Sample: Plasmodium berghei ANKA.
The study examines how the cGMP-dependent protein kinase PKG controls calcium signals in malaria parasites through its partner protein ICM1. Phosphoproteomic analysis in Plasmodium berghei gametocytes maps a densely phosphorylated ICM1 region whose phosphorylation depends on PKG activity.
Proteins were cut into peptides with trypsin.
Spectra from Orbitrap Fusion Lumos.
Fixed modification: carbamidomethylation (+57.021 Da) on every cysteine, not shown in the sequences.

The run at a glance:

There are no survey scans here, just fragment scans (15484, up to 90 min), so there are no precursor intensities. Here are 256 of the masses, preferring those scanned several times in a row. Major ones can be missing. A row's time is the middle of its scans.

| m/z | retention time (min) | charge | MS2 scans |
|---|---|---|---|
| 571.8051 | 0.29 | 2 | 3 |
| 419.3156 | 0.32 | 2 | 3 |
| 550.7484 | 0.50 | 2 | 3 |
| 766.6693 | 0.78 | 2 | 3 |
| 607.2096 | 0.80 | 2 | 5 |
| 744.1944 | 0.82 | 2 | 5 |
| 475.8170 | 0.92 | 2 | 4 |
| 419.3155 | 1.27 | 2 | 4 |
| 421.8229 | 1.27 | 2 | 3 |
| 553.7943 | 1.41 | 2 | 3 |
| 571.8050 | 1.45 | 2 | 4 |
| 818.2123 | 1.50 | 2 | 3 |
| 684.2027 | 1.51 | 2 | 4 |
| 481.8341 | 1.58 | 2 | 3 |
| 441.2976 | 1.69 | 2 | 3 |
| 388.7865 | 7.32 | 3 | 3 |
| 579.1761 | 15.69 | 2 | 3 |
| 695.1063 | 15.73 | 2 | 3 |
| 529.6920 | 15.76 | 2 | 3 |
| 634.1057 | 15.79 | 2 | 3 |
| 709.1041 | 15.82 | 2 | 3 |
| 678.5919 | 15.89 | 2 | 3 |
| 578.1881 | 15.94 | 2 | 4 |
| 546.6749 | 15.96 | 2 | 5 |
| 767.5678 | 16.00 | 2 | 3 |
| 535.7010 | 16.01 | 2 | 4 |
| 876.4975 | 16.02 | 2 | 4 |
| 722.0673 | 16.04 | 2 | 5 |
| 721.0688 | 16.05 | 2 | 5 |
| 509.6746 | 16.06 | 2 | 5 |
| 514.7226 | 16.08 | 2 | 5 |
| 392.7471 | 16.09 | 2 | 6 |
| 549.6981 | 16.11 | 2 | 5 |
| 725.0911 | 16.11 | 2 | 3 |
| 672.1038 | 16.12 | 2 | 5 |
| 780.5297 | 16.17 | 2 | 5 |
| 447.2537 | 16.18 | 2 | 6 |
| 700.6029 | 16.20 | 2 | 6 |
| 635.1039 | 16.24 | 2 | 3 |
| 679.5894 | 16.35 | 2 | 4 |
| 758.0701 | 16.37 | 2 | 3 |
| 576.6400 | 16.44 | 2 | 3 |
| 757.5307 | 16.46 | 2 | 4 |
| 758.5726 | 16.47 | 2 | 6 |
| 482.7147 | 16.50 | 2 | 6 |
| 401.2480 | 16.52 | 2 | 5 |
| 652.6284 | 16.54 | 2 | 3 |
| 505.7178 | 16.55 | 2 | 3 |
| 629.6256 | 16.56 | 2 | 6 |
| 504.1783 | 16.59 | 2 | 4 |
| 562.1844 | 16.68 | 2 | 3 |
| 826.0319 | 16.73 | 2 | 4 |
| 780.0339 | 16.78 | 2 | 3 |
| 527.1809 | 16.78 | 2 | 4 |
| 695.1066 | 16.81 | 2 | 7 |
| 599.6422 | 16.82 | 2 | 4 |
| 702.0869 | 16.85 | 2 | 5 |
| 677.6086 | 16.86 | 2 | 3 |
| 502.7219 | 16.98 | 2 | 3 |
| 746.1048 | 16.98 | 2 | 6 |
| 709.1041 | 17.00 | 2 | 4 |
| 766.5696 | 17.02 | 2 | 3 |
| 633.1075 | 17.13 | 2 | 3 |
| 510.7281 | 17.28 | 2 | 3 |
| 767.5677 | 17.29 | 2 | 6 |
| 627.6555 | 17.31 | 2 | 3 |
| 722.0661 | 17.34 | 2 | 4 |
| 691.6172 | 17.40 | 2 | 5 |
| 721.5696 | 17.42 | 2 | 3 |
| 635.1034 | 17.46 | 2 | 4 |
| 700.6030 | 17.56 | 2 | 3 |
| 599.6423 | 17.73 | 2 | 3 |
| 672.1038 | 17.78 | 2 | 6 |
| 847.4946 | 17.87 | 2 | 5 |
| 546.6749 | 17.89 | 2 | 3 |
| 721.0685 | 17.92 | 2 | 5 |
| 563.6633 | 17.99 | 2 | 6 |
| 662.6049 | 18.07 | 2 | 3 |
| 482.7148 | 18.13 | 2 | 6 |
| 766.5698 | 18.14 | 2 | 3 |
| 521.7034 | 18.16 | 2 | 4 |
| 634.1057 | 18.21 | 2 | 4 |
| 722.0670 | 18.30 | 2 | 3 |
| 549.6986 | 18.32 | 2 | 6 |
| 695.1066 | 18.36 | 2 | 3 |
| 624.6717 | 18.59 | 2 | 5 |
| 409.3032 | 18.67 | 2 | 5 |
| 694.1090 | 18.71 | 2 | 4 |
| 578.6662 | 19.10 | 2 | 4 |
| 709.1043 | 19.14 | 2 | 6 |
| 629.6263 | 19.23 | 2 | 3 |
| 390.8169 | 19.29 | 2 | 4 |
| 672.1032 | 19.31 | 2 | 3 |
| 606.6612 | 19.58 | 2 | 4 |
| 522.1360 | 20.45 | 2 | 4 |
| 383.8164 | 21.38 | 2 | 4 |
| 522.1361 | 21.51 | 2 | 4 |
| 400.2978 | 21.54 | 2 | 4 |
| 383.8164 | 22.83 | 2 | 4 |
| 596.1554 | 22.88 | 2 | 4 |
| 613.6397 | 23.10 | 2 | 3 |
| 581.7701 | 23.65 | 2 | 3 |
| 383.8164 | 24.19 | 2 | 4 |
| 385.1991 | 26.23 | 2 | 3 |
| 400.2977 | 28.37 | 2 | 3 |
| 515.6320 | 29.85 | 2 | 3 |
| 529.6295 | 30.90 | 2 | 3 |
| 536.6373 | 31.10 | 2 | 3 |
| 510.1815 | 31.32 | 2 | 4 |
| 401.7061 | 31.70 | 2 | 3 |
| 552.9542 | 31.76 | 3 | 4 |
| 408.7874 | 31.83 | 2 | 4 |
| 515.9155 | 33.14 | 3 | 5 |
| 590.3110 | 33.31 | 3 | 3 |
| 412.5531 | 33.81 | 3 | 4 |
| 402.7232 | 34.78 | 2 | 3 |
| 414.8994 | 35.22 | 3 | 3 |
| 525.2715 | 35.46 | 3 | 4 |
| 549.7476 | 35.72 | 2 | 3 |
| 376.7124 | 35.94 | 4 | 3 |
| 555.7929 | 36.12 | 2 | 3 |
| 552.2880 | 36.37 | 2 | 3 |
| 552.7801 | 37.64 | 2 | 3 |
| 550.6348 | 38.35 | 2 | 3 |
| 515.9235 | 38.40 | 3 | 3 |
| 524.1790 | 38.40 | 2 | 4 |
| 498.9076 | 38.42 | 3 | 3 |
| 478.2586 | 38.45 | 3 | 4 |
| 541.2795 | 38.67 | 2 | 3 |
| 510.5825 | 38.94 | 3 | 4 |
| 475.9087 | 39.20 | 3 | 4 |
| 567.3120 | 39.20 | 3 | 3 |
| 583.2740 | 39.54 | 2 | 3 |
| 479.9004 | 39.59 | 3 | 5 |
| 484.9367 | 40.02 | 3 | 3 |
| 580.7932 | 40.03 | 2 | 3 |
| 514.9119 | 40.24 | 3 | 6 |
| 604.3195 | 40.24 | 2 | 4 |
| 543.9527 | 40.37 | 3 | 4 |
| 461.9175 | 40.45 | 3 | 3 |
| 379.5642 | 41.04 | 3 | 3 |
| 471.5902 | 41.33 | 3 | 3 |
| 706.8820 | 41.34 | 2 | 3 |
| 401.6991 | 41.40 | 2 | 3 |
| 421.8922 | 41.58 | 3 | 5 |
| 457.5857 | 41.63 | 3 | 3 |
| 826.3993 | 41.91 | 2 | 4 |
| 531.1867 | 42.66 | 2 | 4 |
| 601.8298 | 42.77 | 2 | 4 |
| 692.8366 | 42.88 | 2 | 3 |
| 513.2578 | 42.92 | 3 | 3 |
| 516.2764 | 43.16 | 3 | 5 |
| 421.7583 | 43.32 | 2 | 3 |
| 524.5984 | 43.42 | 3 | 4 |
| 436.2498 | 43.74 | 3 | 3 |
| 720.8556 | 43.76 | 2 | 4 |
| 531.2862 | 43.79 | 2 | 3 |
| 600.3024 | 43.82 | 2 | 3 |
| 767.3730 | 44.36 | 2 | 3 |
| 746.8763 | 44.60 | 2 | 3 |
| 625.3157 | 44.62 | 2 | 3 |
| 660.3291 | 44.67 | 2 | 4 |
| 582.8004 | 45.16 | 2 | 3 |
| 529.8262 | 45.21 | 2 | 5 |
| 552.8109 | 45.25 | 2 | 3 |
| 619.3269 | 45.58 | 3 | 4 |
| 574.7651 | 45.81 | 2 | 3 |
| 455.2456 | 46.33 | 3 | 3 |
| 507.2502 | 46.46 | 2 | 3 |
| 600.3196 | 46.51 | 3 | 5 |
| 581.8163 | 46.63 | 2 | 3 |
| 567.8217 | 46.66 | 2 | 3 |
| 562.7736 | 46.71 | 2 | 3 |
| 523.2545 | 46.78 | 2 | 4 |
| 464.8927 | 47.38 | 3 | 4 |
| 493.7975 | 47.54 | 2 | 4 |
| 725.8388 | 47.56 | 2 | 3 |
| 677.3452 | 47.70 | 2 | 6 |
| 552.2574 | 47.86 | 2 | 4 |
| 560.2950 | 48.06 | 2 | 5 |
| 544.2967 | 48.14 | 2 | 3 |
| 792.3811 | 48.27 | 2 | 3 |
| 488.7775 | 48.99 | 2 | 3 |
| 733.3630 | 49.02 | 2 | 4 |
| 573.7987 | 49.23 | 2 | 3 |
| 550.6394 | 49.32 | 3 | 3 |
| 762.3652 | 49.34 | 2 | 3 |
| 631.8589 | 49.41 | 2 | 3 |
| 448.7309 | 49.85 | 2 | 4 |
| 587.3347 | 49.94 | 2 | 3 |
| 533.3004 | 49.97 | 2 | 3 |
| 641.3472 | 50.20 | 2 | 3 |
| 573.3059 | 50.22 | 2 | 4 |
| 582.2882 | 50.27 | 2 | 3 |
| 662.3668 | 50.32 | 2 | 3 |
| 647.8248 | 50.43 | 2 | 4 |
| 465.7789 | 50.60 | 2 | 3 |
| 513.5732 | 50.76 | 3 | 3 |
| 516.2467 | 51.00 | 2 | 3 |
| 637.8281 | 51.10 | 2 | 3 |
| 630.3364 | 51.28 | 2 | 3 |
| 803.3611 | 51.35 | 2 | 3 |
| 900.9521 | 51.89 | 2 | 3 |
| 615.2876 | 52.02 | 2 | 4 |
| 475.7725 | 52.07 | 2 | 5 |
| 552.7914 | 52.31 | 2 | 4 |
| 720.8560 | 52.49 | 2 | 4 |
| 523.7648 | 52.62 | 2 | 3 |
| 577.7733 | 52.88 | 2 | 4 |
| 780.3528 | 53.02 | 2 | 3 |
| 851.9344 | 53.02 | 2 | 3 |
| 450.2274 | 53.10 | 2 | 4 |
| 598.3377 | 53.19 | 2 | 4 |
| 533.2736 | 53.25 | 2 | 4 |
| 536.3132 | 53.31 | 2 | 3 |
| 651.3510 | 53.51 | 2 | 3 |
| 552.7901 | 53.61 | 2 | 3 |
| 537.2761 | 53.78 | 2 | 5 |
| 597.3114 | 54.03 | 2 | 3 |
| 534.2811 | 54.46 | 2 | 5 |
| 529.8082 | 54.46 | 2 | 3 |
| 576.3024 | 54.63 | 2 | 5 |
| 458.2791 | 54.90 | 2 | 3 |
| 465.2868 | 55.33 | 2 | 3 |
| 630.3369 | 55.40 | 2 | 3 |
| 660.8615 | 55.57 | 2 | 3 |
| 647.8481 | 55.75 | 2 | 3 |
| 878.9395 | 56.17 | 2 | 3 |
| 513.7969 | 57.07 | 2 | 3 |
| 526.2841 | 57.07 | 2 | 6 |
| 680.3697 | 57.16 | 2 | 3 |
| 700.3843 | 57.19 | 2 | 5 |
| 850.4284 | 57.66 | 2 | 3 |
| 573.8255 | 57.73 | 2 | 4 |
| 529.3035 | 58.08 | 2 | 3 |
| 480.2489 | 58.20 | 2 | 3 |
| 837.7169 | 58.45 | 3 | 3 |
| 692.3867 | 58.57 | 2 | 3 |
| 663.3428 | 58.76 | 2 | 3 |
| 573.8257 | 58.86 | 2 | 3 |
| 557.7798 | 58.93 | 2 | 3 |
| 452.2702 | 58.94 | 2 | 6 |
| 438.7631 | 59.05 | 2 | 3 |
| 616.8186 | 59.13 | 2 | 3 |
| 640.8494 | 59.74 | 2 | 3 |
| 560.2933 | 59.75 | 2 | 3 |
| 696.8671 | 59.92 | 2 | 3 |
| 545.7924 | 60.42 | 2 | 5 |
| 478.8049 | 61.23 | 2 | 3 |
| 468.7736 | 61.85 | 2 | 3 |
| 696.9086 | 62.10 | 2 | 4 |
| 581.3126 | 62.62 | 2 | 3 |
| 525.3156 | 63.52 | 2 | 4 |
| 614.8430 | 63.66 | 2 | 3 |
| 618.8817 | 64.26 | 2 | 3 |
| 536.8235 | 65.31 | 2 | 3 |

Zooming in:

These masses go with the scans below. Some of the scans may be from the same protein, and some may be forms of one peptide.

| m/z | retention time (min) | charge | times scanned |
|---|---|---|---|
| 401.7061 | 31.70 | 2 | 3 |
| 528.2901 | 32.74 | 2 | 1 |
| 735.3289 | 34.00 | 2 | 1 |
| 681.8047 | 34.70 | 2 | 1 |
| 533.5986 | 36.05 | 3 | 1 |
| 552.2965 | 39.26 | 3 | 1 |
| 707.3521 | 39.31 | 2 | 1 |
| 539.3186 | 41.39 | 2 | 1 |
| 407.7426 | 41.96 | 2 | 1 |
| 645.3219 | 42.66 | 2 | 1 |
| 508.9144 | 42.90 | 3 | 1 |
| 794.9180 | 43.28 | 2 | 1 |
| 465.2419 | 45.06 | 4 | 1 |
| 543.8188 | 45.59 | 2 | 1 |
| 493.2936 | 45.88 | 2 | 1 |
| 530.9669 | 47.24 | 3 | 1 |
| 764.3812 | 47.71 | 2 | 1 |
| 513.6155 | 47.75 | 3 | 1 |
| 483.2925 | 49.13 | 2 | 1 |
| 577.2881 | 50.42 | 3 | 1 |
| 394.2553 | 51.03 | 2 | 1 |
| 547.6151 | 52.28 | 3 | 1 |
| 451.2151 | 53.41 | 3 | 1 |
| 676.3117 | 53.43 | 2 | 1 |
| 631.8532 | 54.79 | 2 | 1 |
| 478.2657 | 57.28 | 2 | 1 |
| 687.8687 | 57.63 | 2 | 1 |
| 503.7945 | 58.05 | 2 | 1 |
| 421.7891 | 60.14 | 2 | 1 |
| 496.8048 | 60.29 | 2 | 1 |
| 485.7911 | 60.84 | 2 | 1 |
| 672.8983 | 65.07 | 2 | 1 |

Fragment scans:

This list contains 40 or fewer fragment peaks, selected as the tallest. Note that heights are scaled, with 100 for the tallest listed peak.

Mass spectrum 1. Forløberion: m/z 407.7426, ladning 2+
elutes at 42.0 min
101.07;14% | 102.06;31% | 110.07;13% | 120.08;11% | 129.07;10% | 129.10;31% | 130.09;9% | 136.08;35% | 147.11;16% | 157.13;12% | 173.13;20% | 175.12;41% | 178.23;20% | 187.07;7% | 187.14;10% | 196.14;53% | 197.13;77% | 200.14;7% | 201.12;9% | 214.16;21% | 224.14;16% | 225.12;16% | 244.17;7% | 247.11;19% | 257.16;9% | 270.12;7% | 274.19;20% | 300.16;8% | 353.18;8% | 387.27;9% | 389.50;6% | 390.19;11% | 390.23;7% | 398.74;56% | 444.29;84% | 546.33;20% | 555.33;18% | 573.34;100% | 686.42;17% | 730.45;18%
Ion assignments: 175.12 is y(1) +R, 274.19 is y(2) +V, 387.27 is y(3) +L, 444.29 is y(4) +G, 573.34 is y(5) +E, 686.42 is y(6) +L, 257.16 is y(2)-17, 555.33 is y(5)-18, 224.14 is b(2)-18, 225.12 is b(2)-17, 353.18 is b(3)-18, 101.07 is a(1), 214.16 is a(2), 398.74 is precursor-18^2, 187.07 is int EG, 300.16 is int LEG, 102.06 is imm E
Assignment: QLEGLVR (99%)
From: DNA replication licensing factor MCM4 (PBANKA_1415600, A0A509AQA8)

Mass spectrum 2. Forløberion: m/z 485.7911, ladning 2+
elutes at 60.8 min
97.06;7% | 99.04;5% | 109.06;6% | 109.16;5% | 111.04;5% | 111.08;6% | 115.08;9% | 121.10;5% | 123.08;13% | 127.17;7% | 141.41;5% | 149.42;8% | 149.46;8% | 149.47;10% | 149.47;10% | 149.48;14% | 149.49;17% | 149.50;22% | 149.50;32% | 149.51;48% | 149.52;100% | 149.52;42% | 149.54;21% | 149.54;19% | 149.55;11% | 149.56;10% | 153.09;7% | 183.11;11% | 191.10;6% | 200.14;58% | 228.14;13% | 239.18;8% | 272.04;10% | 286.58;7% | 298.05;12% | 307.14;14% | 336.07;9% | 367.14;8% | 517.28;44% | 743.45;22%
Ion assignments: 307.14 is y(2) +CK, 517.28 is y(4) +PL, 743.45 is y(6) +LL, 228.14 is b(2) +NI, 200.14 is a(2)
Assignment: NILLPLCK (85%)
From: Dynein axonemal assembly factor 5 TPR repeats domain-containing protein (PBANKA_0934900, A0A509AKG5)

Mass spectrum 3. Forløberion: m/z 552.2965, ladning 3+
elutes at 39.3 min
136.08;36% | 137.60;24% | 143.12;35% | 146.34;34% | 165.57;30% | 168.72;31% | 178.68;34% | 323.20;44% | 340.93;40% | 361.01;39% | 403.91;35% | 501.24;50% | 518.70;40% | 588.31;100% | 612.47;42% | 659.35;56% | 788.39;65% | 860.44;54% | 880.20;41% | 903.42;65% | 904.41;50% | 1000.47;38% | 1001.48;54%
Ion assignments: 588.31 is y(5), 659.35 is y(6) +A, 788.39 is y(7) +E, 903.42 is y(8) +D, 1000.47 is y(9) +P
Assignment: LKNVVTPDEANEAVR (90%)
From: DNA replication licensing factor MCM4 (PBANKA_1415600, A0A509AQA8)

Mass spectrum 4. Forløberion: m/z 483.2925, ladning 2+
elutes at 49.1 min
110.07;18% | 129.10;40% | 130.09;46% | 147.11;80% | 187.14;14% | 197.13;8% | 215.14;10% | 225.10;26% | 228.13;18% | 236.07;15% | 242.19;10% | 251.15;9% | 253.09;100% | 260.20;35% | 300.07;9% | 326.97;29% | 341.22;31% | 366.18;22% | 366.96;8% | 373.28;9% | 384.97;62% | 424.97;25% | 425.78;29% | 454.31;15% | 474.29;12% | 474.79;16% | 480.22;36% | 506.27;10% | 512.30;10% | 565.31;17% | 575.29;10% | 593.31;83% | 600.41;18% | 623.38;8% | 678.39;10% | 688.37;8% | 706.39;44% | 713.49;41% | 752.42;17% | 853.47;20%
Ion assignments: 147.11 is y(1) +K, 260.20 is y(2) +I, 373.28 is y(3) +I, 600.41 is y(5) +NL, 713.49 is y(6) +L, 425.78 is y(7)^2 +H, 253.09 is b(2) +DH, 366.18 is b(3) +L, 480.22 is b(4) +N, 593.31 is b(5) +L, 706.39 is b(6) +I, 129.10 is y(1)-18, 130.09 is y(1)-17, 242.19 is y(2)-18, 575.29 is b(5)-18, 688.37 is b(6)-18, 225.10 is a(2), 565.31 is a(5), 678.39 is a(6), 474.29 is precursor-18^2, 228.13 is int LN, 251.15 is int HL, 341.22 is int LNL, 454.31 is int LNLI, 110.07 is imm H
Assignment: DHLNLIIK (99%)
From: Exonuclease 1 (PBANKA_1202100, A0A509ALQ1)

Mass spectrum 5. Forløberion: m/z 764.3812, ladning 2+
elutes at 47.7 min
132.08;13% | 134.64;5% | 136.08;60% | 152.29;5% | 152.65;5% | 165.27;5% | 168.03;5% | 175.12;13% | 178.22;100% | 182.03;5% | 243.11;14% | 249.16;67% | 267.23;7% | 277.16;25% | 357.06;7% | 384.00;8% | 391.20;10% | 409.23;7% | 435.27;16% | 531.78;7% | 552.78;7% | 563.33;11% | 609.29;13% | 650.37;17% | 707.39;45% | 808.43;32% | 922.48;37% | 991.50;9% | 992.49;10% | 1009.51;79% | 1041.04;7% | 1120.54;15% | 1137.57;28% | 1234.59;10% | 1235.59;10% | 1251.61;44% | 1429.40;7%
Ion assignments: 175.12 is y(1) +R, 435.27 is y(3) +FL, 563.33 is y(4) +Q, 650.37 is y(5) +S, 707.39 is y(6) +G, 808.43 is y(7) +T, 922.48 is y(8) +N, 1009.51 is y(9) +S, 1137.57 is y(10) +Q, 1251.61 is y(11) +N, 277.16 is b(2) +YL, 391.20 is b(3) +N, 991.50 is y(9)-18, 992.49 is y(9)-17, 1120.54 is y(10)-17, 1234.59 is y(11)-17, 249.16 is a(2), 243.11 is int NQ, 136.08 is imm Y, 1235.59 is y(11)-17 13C
Assignment: YLNQSNTGSQFLR (99%)
From: DNA replication licensing factor MCM4 (PBANKA_1415600, A0A509AQA8)

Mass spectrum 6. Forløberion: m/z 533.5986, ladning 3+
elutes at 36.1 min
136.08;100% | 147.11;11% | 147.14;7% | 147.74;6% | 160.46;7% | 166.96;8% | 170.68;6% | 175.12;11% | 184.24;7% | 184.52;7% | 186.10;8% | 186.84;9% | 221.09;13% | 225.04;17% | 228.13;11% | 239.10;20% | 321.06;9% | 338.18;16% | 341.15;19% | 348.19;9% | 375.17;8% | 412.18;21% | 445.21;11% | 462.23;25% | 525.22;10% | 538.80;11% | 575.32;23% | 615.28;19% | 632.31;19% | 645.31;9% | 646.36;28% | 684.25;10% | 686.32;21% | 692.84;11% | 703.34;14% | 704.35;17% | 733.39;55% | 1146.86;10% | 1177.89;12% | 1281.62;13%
Ion assignments: 147.11 is y(1) +K, 348.19 is y(3) +NS, 462.23 is y(4) +N, 575.32 is y(5) +I, 646.36 is y(6) +A, 733.39 is y(7) +S, 632.31 is b(5), 703.34 is b(6) +A, 445.21 is y(4)-17, 645.31 is y(12)-18^2, 615.28 is b(5)-17, 686.32 is b(6)-17, 228.13 is int IN, 341.15 is int PEN, 412.18 is int PENA, 136.08 is imm Y
Assignment: KYPENAYSAINNSK (99%)
From: Exonuclease 1 (PBANKA_1202100, A0A509ALQ1)

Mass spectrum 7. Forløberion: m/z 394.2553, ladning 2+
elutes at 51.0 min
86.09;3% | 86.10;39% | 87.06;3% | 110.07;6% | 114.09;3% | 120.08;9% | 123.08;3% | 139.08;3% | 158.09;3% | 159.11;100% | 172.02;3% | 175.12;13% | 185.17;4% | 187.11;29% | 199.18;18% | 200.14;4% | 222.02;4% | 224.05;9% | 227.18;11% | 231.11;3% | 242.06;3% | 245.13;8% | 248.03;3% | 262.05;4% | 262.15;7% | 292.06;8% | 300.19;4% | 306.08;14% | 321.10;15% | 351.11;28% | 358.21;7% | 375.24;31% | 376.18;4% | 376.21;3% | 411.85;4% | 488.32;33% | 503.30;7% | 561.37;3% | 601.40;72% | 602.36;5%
Ion assignments: 175.12 is y(1) +R, 262.15 is y(2) +S, 375.24 is y(3) +L, 488.32 is y(4) +L, 601.40 is y(5) +L, 187.11 is b(2) +SV, 300.19 is b(3) +L, 158.09 is y(1)-17, 245.13 is y(2)-17, 358.21 is y(3)-17, 159.11 is a(2), 199.18 is int LL-28, 227.18 is int LL, 86.10 is imm L/I
Assignment: SVLLLSR (98%)
From: Exonuclease 1 (PBANKA_1202100, A0A509ALQ1)

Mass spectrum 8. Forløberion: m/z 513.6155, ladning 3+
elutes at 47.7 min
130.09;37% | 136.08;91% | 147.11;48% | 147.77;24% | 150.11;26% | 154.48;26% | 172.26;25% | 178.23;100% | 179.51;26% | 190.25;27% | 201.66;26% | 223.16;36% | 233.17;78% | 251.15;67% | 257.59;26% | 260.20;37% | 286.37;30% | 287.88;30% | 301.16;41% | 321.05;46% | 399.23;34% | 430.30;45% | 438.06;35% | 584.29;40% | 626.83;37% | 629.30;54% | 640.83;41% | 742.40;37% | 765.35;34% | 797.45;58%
Ion assignments: 147.11 is y(1) +K, 260.20 is y(2) +L, 430.30 is y(4) +GL, 797.45 is y(7) +TEH, 399.23 is y(7)^2, 251.15 is b(2) +HL, 629.30 is b(5) +QSY, 742.40 is b(6) +L, 130.09 is y(1)-17, 223.16 is a(2), 136.08 is imm Y
Assignment: HLQSYLTEHGLLK (99%)
From: Exonuclease 1 (PBANKA_1202100, A0A509ALQ1)

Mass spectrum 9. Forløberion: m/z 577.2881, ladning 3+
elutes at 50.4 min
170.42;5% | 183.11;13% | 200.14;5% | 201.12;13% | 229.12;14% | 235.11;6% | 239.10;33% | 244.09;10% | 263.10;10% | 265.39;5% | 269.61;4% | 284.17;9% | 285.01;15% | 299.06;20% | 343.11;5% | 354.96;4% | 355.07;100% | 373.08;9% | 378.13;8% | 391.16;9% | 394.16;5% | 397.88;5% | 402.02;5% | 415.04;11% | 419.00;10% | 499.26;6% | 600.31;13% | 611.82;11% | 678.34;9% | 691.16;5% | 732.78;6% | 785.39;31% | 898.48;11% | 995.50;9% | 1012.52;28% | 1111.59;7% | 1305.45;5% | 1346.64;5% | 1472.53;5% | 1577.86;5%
Ion assignments: 284.17 is y(2) +HK, 499.26 is y(4) +SQ, 600.31 is y(5) +T, 785.39 is y(7) +GQ, 898.48 is y(8) +L, 1012.52 is y(9) +N, 1111.59 is y(10) +V, 229.12 is b(2) +ID, 995.50 is y(9)-17, 611.82 is y(11)-17^2, 201.12 is a(2), 378.13 is int DFD, 391.16 is int FDQ
Assignment: IDFDQVNLGQTSQHK (99%)
From: DNA replication licensing factor MCM4 (PBANKA_1415600, A0A509AQA8)

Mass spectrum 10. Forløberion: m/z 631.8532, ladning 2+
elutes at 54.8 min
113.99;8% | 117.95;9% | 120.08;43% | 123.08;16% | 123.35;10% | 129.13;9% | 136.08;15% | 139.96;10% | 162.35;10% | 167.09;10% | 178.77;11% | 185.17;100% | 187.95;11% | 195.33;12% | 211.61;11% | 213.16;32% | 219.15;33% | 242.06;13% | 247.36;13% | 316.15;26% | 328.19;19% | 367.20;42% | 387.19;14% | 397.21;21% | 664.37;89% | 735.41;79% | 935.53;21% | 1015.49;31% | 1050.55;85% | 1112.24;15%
Ion assignments: 367.20 is y(3) +YGK, 664.37 is y(6) +PSI, 735.41 is y(7) +A, 935.53 is y(9) +SI, 1050.55 is y(10) +D, 213.16 is b(2) +LV, 328.19 is b(3) +D, 397.21 is b(4)-18, 185.17 is a(2), 316.15 is int DSI, 387.19 is int DSIA, 136.08 is imm Y
Assignment: LVDSIAPSIYGK (90%)
From: DNA replication licensing factor MCM4 (PBANKA_1415600, A0A509AQA8)

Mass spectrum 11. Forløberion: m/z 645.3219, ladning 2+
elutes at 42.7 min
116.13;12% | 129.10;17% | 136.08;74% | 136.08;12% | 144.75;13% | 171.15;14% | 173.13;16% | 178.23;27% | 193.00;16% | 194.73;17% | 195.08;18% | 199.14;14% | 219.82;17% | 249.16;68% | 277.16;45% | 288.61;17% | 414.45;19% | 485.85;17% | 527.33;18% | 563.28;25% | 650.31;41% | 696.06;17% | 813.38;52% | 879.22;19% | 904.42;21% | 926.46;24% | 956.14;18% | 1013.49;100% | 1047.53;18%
Ion assignments: 563.28 is y(5), 650.31 is y(6) +S, 813.38 is y(7) +Y, 926.46 is y(8) +L, 1013.49 is y(9) +S, 277.16 is b(2) +IY, 129.10 is y(1)-18, 249.16 is a(2), 136.08 is imm Y
Assignment: IYSLYSSNTNK (99%)
From: Exonuclease 1 (PBANKA_1202100, A0A509ALQ1)

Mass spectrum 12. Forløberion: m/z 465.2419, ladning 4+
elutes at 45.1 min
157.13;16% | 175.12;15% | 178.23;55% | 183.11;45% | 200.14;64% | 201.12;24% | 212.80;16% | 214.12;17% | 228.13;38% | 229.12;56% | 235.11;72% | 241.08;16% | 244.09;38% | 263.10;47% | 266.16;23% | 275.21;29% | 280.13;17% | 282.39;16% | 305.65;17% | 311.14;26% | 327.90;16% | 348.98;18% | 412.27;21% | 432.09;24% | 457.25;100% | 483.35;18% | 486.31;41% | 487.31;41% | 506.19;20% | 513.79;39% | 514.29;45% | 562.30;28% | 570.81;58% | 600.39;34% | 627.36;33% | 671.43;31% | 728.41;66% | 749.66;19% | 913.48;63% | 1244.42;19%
Relative to scan 9, the neutral mass is about 128.10 Da heavier. Shared peaks include scan 9's b(2). Shifted by that mass: scan 9's y(2) to 412.27 (y(3) here), y(4) to 627.36 (y(5) here), y(5) to 728.41 (y(6) here), y(7) to 913.48 (y(8) here).
Ion assignments: 275.21 is y(2) +KK, 412.27 is y(3) +H, 627.36 is y(5) +SQ, 728.41 is y(6) +T, 913.48 is y(8) +GQ, 457.25 is y(8)^2, 513.79 is y(9)^2 +L, 570.81 is y(10)^2 +N, 229.12 is b(2) +ID, 562.30 is y(10)-17^2, 201.12 is a(2), 506.19 is int DFDQ, 514.29 is y(9)^2 13C
Assignment: IDFDQVNLGQTSQHKK (99%)
From: DNA replication licensing factor MCM4 (PBANKA_1415600, A0A509AQA8)

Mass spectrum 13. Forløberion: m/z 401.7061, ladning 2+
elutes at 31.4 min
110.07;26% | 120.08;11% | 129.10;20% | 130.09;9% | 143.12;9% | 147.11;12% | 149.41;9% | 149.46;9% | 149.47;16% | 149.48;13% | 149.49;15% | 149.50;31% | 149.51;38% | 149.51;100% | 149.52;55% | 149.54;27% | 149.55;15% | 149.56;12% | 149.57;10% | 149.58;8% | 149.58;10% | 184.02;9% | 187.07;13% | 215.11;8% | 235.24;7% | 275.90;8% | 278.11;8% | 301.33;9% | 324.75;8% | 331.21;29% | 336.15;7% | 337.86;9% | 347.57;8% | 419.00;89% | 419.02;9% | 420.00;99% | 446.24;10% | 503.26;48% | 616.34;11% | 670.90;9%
Ion assignments: 331.21 is y(3) +VGR, 446.24 is y(4) +D, 503.26 is y(5) +G, 616.34 is y(6) +I, 187.07 is b(2) +AD, 215.11 is y(2)-17
Assignment: ADIGDVGR (90%)
From: DNA replication licensing factor MCM4 (PBANKA_1415600, A0A509AQA8)

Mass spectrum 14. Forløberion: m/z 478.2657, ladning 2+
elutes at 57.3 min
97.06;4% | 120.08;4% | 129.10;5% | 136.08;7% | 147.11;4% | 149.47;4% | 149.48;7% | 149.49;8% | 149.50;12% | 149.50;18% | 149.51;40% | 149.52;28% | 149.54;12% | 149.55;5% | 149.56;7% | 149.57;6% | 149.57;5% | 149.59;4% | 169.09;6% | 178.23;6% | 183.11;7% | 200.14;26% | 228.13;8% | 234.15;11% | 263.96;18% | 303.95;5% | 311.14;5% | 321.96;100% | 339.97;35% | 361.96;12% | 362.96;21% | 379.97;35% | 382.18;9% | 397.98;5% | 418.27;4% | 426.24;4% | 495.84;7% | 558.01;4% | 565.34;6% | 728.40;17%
Ion assignments: 147.11 is y(1) +K, 234.15 is y(2) +S, 418.27 is y(4) +AL, 565.34 is y(5) +F, 728.40 is y(6) +Y, 228.13 is b(2) +NL, 129.10 is y(1)-18, 200.14 is a(2), 120.08 is imm F, 136.08 is imm Y
Assignment: NLYFALSK (70%) or NILSFFSK (25%)
The fragments do not clearly separate these candidates.
From: Uncharacterized protein (PBANKA_0210500, A0A509AFA6), if the peptide is right

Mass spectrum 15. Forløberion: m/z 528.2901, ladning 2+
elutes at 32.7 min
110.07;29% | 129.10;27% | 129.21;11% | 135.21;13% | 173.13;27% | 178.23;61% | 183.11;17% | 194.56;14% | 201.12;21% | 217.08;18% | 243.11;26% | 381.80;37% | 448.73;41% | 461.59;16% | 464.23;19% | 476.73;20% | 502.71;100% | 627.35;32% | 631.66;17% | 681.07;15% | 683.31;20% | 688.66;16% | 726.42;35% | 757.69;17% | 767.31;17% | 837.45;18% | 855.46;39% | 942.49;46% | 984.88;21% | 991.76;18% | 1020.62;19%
Ion assignments: 627.35 is y(5), 726.42 is y(6) +V, 855.46 is y(7) +E, 942.49 is y(8) +S, 201.12 is b(2) +LS, 129.10 is y(1)-18, 837.45 is y(7)-18, 183.11 is b(2)-18, 173.13 is a(2), 110.07 is imm H
Assignment: LSEVTEHLK (99%)
From: DNA replication licensing factor MCM4 (PBANKA_1415600, A0A509AQA8)

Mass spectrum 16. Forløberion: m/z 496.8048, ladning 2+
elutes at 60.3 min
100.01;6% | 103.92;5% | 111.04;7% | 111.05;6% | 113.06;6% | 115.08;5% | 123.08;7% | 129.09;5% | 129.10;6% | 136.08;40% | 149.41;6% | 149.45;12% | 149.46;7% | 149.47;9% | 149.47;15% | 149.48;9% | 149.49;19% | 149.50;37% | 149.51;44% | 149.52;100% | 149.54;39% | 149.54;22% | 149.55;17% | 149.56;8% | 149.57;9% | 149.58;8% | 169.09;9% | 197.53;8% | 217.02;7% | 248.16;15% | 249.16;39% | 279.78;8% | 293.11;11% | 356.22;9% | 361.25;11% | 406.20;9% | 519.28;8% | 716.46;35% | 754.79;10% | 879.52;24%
Ion assignments: 248.16 is y(2) +TK, 361.25 is y(3) +L, 716.46 is y(6) +ELL, 879.52 is y(7) +Y, 406.20 is b(3) +IYE, 519.28 is b(4) +L, 129.10 is y(1)-18, 249.16 is a(2), 356.22 is int ELL, 136.08 is imm Y
Assignment: IYELLLTK (99%)
From: Tetratricopeptide repeat protein, putative (PBANKA_0822500, A0A509ANV9)

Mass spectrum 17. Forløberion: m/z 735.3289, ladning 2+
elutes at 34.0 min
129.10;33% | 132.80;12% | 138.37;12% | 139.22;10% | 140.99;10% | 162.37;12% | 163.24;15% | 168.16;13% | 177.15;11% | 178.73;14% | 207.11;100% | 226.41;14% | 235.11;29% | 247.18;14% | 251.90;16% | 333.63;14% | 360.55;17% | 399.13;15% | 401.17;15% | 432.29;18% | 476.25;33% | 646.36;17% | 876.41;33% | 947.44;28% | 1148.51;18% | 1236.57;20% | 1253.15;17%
Ion assignments: 476.25 is y(4), 646.36 is y(6) +GI, 876.41 is y(8) +DD, 947.44 is y(9) +A, 1148.51 is y(11) +NS, 235.11 is b(2) +SF, 129.10 is y(1)-18, 207.11 is a(2)
Assignment: SFSNSADDGINTNK (90%)
From: Exonuclease 1 (PBANKA_1202100, A0A509ALQ1)

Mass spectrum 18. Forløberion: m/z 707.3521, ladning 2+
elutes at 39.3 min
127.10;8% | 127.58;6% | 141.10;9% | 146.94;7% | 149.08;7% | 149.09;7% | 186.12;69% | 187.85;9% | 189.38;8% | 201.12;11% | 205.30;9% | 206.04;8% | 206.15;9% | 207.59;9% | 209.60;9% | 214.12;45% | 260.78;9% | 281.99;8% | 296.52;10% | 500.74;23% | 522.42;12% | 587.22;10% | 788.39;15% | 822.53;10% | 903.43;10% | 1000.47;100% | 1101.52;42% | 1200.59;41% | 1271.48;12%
Against scan 3, this peptide measures about 241.18 Da lighter. Recurring here: scan 3's y(7), y(8) and y(9).
Ion assignments: 788.39 is y(7), 903.43 is y(8) +D, 1000.47 is y(9) +P, 500.74 is y(9)^2, 1101.52 is y(10) +T, 1200.59 is y(11) +V, 214.12 is b(2) +NV, 186.12 is a(2), 201.12 is int VT
Assignment: NVVTPDEANEAVR (90%)
From: DNA replication licensing factor MCM4 (PBANKA_1415600, A0A509AQA8)

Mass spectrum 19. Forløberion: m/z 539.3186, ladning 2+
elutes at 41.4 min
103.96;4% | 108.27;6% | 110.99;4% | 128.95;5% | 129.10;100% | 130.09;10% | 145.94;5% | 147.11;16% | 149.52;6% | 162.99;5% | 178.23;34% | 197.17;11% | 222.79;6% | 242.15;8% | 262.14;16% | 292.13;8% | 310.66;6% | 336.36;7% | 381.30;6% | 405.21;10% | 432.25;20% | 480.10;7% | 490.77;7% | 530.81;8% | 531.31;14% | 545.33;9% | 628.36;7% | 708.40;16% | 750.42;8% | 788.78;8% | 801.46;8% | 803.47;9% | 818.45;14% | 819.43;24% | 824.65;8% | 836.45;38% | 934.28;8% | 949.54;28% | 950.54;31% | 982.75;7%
Ion assignments: 147.11 is y(1) +K, 262.14 is y(2) +D, 432.25 is y(4) +GL, 545.33 is y(5) +I, 708.40 is y(6) +Y, 836.45 is y(7) +Q, 949.54 is y(8) +I, 129.10 is y(1)-18, 130.09 is y(1)-17, 818.45 is y(7)-18, 819.43 is y(7)-17, 530.81 is precursor-17^2, 405.21 is int IQY, 950.54 is y(8) 13C
Assignment: KIQYIGLDK (99%)
From: Exonuclease 1 (PBANKA_1202100, A0A509ALQ1)

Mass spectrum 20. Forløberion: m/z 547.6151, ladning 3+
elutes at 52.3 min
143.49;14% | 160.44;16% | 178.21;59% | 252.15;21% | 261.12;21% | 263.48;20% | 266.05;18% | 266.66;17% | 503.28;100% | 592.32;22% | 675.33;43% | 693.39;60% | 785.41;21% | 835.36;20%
Ion assignments: 503.28 is y(5), 252.15 is y(5)^2, 675.33 is y(7) +GD, 835.36 is y(8) +C, 693.39 is b(6)
Assignment: SEIHILLCGDPSTAK (90%)
From: DNA replication licensing factor MCM4 (PBANKA_1415600, A0A509AQA8)

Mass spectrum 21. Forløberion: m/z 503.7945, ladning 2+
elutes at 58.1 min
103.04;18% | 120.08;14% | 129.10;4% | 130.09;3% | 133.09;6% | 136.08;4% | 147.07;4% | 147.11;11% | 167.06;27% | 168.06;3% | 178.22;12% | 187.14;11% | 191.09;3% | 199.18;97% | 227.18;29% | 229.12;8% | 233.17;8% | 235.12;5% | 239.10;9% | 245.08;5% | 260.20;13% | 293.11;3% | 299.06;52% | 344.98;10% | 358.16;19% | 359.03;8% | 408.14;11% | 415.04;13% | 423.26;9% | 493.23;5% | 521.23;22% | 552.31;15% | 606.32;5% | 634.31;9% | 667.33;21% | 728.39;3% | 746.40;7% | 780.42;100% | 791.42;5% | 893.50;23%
Ion assignments: 147.11 is y(1) +K, 260.20 is y(2) +I, 423.26 is y(3) +Y, 552.31 is y(4) +E, 667.33 is y(5) +D, 780.42 is y(6) +I, 893.50 is y(7) +I, 227.18 is b(2) +II, 129.10 is y(1)-18, 130.09 is y(1)-17, 199.18 is a(2), 229.12 is int ID, 245.08 is int DE, 293.11 is int EY, 358.16 is int IDE, 408.14 is int DEY, 521.23 is int IDEY, 136.08 is imm Y
Assignment: IIIDEYIK (99%)
From: DNA replication licensing factor MCM4 (PBANKA_1415600, A0A509AQA8)

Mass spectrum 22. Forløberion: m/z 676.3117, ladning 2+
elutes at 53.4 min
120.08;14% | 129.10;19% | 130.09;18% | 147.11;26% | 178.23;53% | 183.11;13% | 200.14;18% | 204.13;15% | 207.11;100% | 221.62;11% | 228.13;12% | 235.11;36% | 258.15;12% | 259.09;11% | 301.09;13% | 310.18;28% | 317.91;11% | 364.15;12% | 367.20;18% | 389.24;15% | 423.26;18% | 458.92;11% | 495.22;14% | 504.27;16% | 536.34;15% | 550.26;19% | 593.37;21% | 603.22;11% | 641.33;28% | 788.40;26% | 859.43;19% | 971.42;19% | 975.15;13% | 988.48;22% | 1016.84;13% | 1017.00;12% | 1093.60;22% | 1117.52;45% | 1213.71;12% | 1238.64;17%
Ion assignments: 147.11 is y(1) +K, 389.24 is y(3) +LE, 504.27 is y(4) +D, 641.33 is y(5) +H, 788.40 is y(6) +F, 859.43 is y(7) +A, 988.48 is y(8) +E, 1117.52 is y(9) +E, 235.11 is b(2) +SF, 364.15 is b(3) +E, 129.10 is y(1)-18, 130.09 is y(1)-17, 258.15 is y(2)-18, 550.26 is y(9)-18^2, 207.11 is a(2), 259.09 is int EE, 495.22 is int HDLE, 120.08 is imm F
Assignment: SFEEAFHDLEK (99%)
From: DNA replication licensing factor MCM4 (PBANKA_1415600, A0A509AQA8)

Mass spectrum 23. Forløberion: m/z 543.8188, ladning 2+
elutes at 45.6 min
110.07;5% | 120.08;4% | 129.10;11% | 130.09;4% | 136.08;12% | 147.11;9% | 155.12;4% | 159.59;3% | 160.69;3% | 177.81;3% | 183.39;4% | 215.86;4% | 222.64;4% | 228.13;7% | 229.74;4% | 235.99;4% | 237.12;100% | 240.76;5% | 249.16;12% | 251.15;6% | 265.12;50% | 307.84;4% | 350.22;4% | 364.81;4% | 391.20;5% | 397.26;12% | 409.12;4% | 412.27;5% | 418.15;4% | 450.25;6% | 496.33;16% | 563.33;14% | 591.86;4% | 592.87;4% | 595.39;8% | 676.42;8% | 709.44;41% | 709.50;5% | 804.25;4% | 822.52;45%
Ion assignments: 147.11 is y(1) +K, 397.26 is y(3) +HI, 496.33 is y(4) +V, 595.39 is y(5) +V, 709.44 is y(6) +N, 822.52 is y(7) +I, 265.12 is b(2) +TY, 129.10 is y(1)-18, 130.09 is y(1)-17, 237.12 is a(2), 228.13 is int IN, 251.15 is int HI, 350.22 is int VHI, 391.20 is int YIN, 450.25 is int NVVH, 110.07 is imm H, 136.08 is imm Y
Assignment: TYINVVHIK (99%)
From: DNA replication licensing factor MCM4 (PBANKA_1415600, A0A509AQA8)

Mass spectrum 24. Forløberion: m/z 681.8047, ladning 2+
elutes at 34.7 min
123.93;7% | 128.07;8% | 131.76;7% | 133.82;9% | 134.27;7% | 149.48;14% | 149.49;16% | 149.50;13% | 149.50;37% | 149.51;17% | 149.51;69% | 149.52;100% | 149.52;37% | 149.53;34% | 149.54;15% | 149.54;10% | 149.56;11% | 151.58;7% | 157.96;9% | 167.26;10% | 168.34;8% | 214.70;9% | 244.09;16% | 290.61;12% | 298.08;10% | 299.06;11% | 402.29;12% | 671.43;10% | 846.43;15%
Ion assignments: 846.43 is y(7), 244.09 is b(2) +NE
Assignment: NEDGTVEDNLEK (60%)
From: DNA replication licensing factor MCM4 (PBANKA_1415600, A0A509AQA8), if the peptide is right

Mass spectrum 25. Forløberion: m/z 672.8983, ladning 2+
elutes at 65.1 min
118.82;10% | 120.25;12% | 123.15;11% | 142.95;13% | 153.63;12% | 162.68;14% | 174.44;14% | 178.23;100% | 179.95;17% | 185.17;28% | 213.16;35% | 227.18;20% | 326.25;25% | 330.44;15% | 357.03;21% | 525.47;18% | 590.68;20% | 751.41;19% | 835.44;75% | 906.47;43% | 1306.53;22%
Ion assignments: 835.44 is y(7), 906.47 is y(8) +A, 213.16 is b(2) +VI, 326.25 is b(3) +L, 185.17 is a(2)
Assignment: VILIAPFTNTQK (90%)
From: Alpha/beta hydrolase (PBANKA_0918900, A0A509AK26)

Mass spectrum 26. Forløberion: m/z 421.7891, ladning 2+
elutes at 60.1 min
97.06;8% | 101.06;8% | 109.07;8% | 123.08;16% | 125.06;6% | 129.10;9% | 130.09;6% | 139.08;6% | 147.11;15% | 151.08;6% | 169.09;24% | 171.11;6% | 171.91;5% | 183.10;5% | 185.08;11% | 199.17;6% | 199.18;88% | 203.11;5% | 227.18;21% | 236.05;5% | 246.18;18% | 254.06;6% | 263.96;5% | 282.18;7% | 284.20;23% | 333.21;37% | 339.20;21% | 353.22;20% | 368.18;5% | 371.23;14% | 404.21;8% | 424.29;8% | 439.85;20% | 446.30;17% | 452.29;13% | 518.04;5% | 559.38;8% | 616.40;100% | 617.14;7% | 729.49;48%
Ion assignments: 147.11 is y(1) +K, 246.18 is y(2) +V, 333.21 is y(3) +S, 446.30 is y(4) +I, 559.38 is y(5) +L, 616.40 is y(6) +G, 729.49 is y(7) +L, 227.18 is b(2) +IL, 284.20 is b(3) +G, 129.10 is y(1)-18, 130.09 is y(1)-17, 199.18 is a(2), 171.11 is int LG, 371.23 is int GLIS
Assignment: ILGLISVK (98%)
From: Exonuclease 1 (PBANKA_1202100, A0A509ALQ1)

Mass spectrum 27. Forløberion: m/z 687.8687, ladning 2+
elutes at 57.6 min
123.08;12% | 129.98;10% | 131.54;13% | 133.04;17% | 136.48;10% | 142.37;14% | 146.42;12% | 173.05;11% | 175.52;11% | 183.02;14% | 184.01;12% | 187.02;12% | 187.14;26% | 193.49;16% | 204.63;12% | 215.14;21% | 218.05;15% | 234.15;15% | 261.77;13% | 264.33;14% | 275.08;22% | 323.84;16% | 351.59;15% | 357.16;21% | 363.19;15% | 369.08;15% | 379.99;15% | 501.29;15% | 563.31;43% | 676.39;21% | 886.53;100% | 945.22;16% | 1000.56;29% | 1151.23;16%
Ion assignments: 234.15 is y(2) +SK, 363.19 is y(3) +E, 563.31 is y(5) +SL, 676.39 is y(6) +I, 886.53 is y(8) +PI, 1000.56 is y(9) +N, 215.14 is b(2) +IT, 357.16 is b(3)-18, 187.14 is a(2), 275.08 is int CN, 133.04 is imm C(cam)
Assignment: ITCNPIISLESK (99%)
From: DNA replication licensing factor MCM4 (PBANKA_1415600, A0A509AQA8)

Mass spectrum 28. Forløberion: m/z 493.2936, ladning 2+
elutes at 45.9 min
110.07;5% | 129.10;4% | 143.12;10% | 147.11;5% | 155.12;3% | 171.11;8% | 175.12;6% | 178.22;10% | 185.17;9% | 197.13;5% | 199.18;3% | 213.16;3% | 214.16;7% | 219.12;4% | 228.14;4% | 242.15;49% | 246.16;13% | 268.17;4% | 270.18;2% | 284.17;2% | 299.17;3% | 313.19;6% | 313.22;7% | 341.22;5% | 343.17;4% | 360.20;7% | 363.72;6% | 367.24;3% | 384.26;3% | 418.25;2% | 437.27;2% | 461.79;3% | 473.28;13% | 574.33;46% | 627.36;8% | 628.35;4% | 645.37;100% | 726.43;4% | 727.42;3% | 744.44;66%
Ion assignments: 175.12 is y(1) +R, 246.16 is y(2) +A, 360.20 is y(3) +N, 473.28 is y(4) +L, 574.33 is y(5) +T, 645.37 is y(6) +A, 744.44 is y(7) +V, 242.15 is b(3) +AGI, 341.22 is b(4) +V, 343.17 is y(3)-17, 627.36 is y(6)-18, 726.43 is y(7)-18, 363.72 is y(7)-18^2, 214.16 is a(3), 313.22 is a(4), 143.12 is int GI-28, 171.11 is int GI, 185.17 is int IV-28, 213.16 is int IV, 228.14 is int LN, 270.18 is int GIV, 299.17 is int LNA
Assignment: AGIVATLNAR (99%)
From: DNA replication licensing factor MCM4 (PBANKA_1415600, A0A509AQA8)

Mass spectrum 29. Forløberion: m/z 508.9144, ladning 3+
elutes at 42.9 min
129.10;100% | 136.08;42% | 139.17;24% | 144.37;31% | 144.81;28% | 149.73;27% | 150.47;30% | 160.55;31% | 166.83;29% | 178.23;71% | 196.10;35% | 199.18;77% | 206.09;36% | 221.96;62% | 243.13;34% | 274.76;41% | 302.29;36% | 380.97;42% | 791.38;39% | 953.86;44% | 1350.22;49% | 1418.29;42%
Ion assignments: no ion series assigned
Assignment: unidentified

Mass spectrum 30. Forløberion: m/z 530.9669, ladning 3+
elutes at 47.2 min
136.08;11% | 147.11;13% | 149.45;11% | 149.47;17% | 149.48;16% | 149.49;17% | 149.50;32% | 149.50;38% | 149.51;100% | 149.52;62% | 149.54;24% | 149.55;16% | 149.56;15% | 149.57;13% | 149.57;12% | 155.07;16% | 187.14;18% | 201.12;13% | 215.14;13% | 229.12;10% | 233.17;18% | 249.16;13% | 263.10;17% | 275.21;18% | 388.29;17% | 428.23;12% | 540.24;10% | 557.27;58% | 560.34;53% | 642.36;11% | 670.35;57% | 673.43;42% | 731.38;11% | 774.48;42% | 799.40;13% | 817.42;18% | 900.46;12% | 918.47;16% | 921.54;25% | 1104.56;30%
Ion assignments: 147.11 is y(1) +K, 275.21 is y(2) +K, 388.29 is y(3) +I, 560.34 is y(5) +GD, 673.43 is y(6) +L, 774.48 is y(7) +T, 921.54 is y(8) +F, 428.23 is b(4), 557.27 is b(5) +E, 670.35 is b(6) +I, 817.42 is b(7) +F, 918.47 is b(8) +T, 540.24 is b(5)-17, 900.46 is b(8)-18, 642.36 is a(6), 187.14 is int TL-28, 201.12 is int DI-28, 215.14 is int TL, 229.12 is int DI
Assignment: KGNQEIFTLGDIKK (99%)
From: Uncharacterized protein (PBANKA_1214700, A0A509AQA5)

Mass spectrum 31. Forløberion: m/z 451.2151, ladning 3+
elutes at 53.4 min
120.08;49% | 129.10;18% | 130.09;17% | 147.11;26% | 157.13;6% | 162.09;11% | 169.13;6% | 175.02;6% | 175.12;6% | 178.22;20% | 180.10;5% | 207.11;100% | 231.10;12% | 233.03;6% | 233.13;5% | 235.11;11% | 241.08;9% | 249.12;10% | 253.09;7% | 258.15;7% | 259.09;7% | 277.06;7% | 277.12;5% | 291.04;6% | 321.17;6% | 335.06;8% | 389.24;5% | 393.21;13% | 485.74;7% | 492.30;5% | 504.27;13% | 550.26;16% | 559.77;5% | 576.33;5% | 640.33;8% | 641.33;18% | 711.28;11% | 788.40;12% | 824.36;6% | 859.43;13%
The same neutral mass as scan 22, at another charge and at about the same time. Recurring here: that scan's b(2), y(1), y(3), y(4), y(5), y(6) and y(7).
Ion assignments: 147.11 is y(1) +K, 389.24 is y(3) +LE, 504.27 is y(4) +D, 641.33 is y(5) +H, 321.17 is y(5)^2, 788.40 is y(6) +F, 859.43 is y(7) +A, 235.11 is b(2) +SF, 129.10 is y(1)-18, 130.09 is y(1)-17, 258.15 is y(2)-18, 485.74 is y(8)-18^2, 550.26 is y(9)-18^2, 207.11 is a(2), 231.10 is int EE-28, 241.08 is int EE-18, 249.12 is int FE-28, 253.09 is int HD, 259.09 is int EE, 277.12 is int FE, 120.08 is imm F
Assignment: SFEEAFHDLEK (90%)
From: DNA replication licensing factor MCM4 (PBANKA_1415600, A0A509AQA8)

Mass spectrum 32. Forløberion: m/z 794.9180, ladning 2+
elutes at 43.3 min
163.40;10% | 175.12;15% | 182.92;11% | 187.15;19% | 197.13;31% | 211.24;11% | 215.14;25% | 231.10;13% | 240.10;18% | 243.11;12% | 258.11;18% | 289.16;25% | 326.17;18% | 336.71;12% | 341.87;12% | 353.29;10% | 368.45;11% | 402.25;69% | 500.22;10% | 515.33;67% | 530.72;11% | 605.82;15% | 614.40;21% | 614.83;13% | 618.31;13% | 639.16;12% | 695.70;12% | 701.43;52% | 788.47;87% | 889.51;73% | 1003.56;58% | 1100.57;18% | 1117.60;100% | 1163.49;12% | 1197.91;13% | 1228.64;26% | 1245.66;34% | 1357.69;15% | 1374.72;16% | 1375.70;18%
Ion assignments: 175.12 is y(1) +R, 289.16 is y(2) +N, 402.25 is y(3) +L, 515.33 is y(4) +I, 614.40 is y(5) +V, 701.43 is y(6) +S, 788.47 is y(7) +S, 889.51 is y(8) +T, 1003.56 is y(9) +N, 1117.60 is y(10) +N, 1245.66 is y(11) +Q, 215.14 is b(2) +LT, 1100.57 is y(10)-17, 1228.64 is y(11)-17, 614.83 is y(11)-17^2, 197.13 is b(2)-18, 326.17 is b(3)-18, 187.15 is a(2), 231.10 is int TE, 240.10 is int EQ-18, 243.11 is int QN, 258.11 is int EQ
Assignment: LTEQNNTSSVILNR (99%)
From: DNA replication licensing factor MCM4 (PBANKA_1415600, A0A509AQA8)

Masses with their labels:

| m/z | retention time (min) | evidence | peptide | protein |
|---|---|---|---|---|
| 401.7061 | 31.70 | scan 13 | ADIGDVGR | DNA replication licensing factor MCM4 (A0A509AQA8) |
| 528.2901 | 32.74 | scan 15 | LSEVTEHLK | DNA replication licensing factor MCM4 (A0A509AQA8) |
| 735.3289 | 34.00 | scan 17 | SFSNSADDGINTNK | Exonuclease 1 (A0A509ALQ1) |
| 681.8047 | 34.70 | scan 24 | NEDGTVEDNLEK (uncertain) | DNA replication licensing factor MCM4 (A0A509AQA8), if the peptide is right |
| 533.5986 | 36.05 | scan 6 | KYPENAYSAINNSK | Exonuclease 1 (A0A509ALQ1) |
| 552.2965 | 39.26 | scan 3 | LKNVVTPDEANEAVR | DNA replication licensing factor MCM4 (A0A509AQA8) |
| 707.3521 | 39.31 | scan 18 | NVVTPDEANEAVR | DNA replication licensing factor MCM4 (A0A509AQA8) |
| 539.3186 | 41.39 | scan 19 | KIQYIGLDK | Exonuclease 1 (A0A509ALQ1) |
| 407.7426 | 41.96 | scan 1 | QLEGLVR | DNA replication licensing factor MCM4 (A0A509AQA8) |
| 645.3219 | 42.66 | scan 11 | IYSLYSSNTNK | Exonuclease 1 (A0A509ALQ1) |
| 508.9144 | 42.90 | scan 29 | unknown | - |
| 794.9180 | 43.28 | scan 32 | LTEQNNTSSVILNR | DNA replication licensing factor MCM4 (A0A509AQA8) |
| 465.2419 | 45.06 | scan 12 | IDFDQVNLGQTSQHKK | DNA replication licensing factor MCM4 (A0A509AQA8) |
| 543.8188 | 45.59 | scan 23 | TYINVVHIK | DNA replication licensing factor MCM4 (A0A509AQA8) |
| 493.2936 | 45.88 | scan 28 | AGIVATLNAR | DNA replication licensing factor MCM4 (A0A509AQA8) |
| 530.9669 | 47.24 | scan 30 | KGNQEIFTLGDIKK | Uncharacterized protein (A0A509AQA5) |
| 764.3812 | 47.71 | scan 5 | YLNQSNTGSQFLR | DNA replication licensing factor MCM4 (A0A509AQA8) |
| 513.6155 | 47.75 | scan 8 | HLQSYLTEHGLLK | Exonuclease 1 (A0A509ALQ1) |
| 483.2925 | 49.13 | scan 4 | DHLNLIIK | Exonuclease 1 (A0A509ALQ1) |
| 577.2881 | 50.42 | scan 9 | IDFDQVNLGQTSQHK | DNA replication licensing factor MCM4 (A0A509AQA8) |
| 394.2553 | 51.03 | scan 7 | SVLLLSR | Exonuclease 1 (A0A509ALQ1) |
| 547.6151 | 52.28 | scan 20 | SEIHILLCGDPSTAK | DNA replication licensing factor MCM4 (A0A509AQA8) |
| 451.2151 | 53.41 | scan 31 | SFEEAFHDLEK | DNA replication licensing factor MCM4 (A0A509AQA8) |
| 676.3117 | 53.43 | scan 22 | SFEEAFHDLEK | DNA replication licensing factor MCM4 (A0A509AQA8) |
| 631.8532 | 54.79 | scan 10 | LVDSIAPSIYGK | DNA replication licensing factor MCM4 (A0A509AQA8) |
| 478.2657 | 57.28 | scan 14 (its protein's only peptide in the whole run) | NLYFALSK (uncertain) | Uncharacterized protein (A0A509AFA6), if the peptide is right (rests on one peptide) |
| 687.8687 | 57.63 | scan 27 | ITCNPIISLESK | DNA replication licensing factor MCM4 (A0A509AQA8) |
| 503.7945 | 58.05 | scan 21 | IIIDEYIK | DNA replication licensing factor MCM4 (A0A509AQA8) |
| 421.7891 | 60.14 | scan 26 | ILGLISVK | Exonuclease 1 (A0A509ALQ1) |
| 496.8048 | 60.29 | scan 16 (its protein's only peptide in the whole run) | IYELLLTK | Tetratricopeptide repeat protein, putative (A0A509ANV9) (rests on one peptide) |
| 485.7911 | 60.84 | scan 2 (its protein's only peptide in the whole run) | NILLPLCK | Dynein axonemal assembly factor 5 TPR repeats domain-containing protein (A0A509AKG5) (rests on one peptide) |
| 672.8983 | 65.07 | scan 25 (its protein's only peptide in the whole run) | VILIAPFTNTQK | Alpha/beta hydrolase (A0A509AK26) (rests on one peptide) |

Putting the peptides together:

- Scans 1, 3, 5, 9, 10, 12, 13, 15, 18, 20, 21, 22, 23, 27, 28, 31 and 32: 16 peptides of DNA replication licensing factor MCM4 (PBANKA_1415600, A0A509AQA8). These scans cover residues 60-72, 88-95, 387-395, 447-455, 464-477, 519-530, 557-571, 656-665, 776-787, 789-796, 812-818, 828-842, 860-875 and 920-930 of its 944 residues. Scan 24 may belong here too.
- Scans 4, 6, 7, 8, 11, 17, 19 and 26: 8 peptides of Exonuclease 1 (PBANKA_1202100, A0A509ALQ1). These scans cover residues 5-17, 542-549, 781-794, 803-820, 966-979, 1094-1101 and 1125-1133 of its 1146 residues.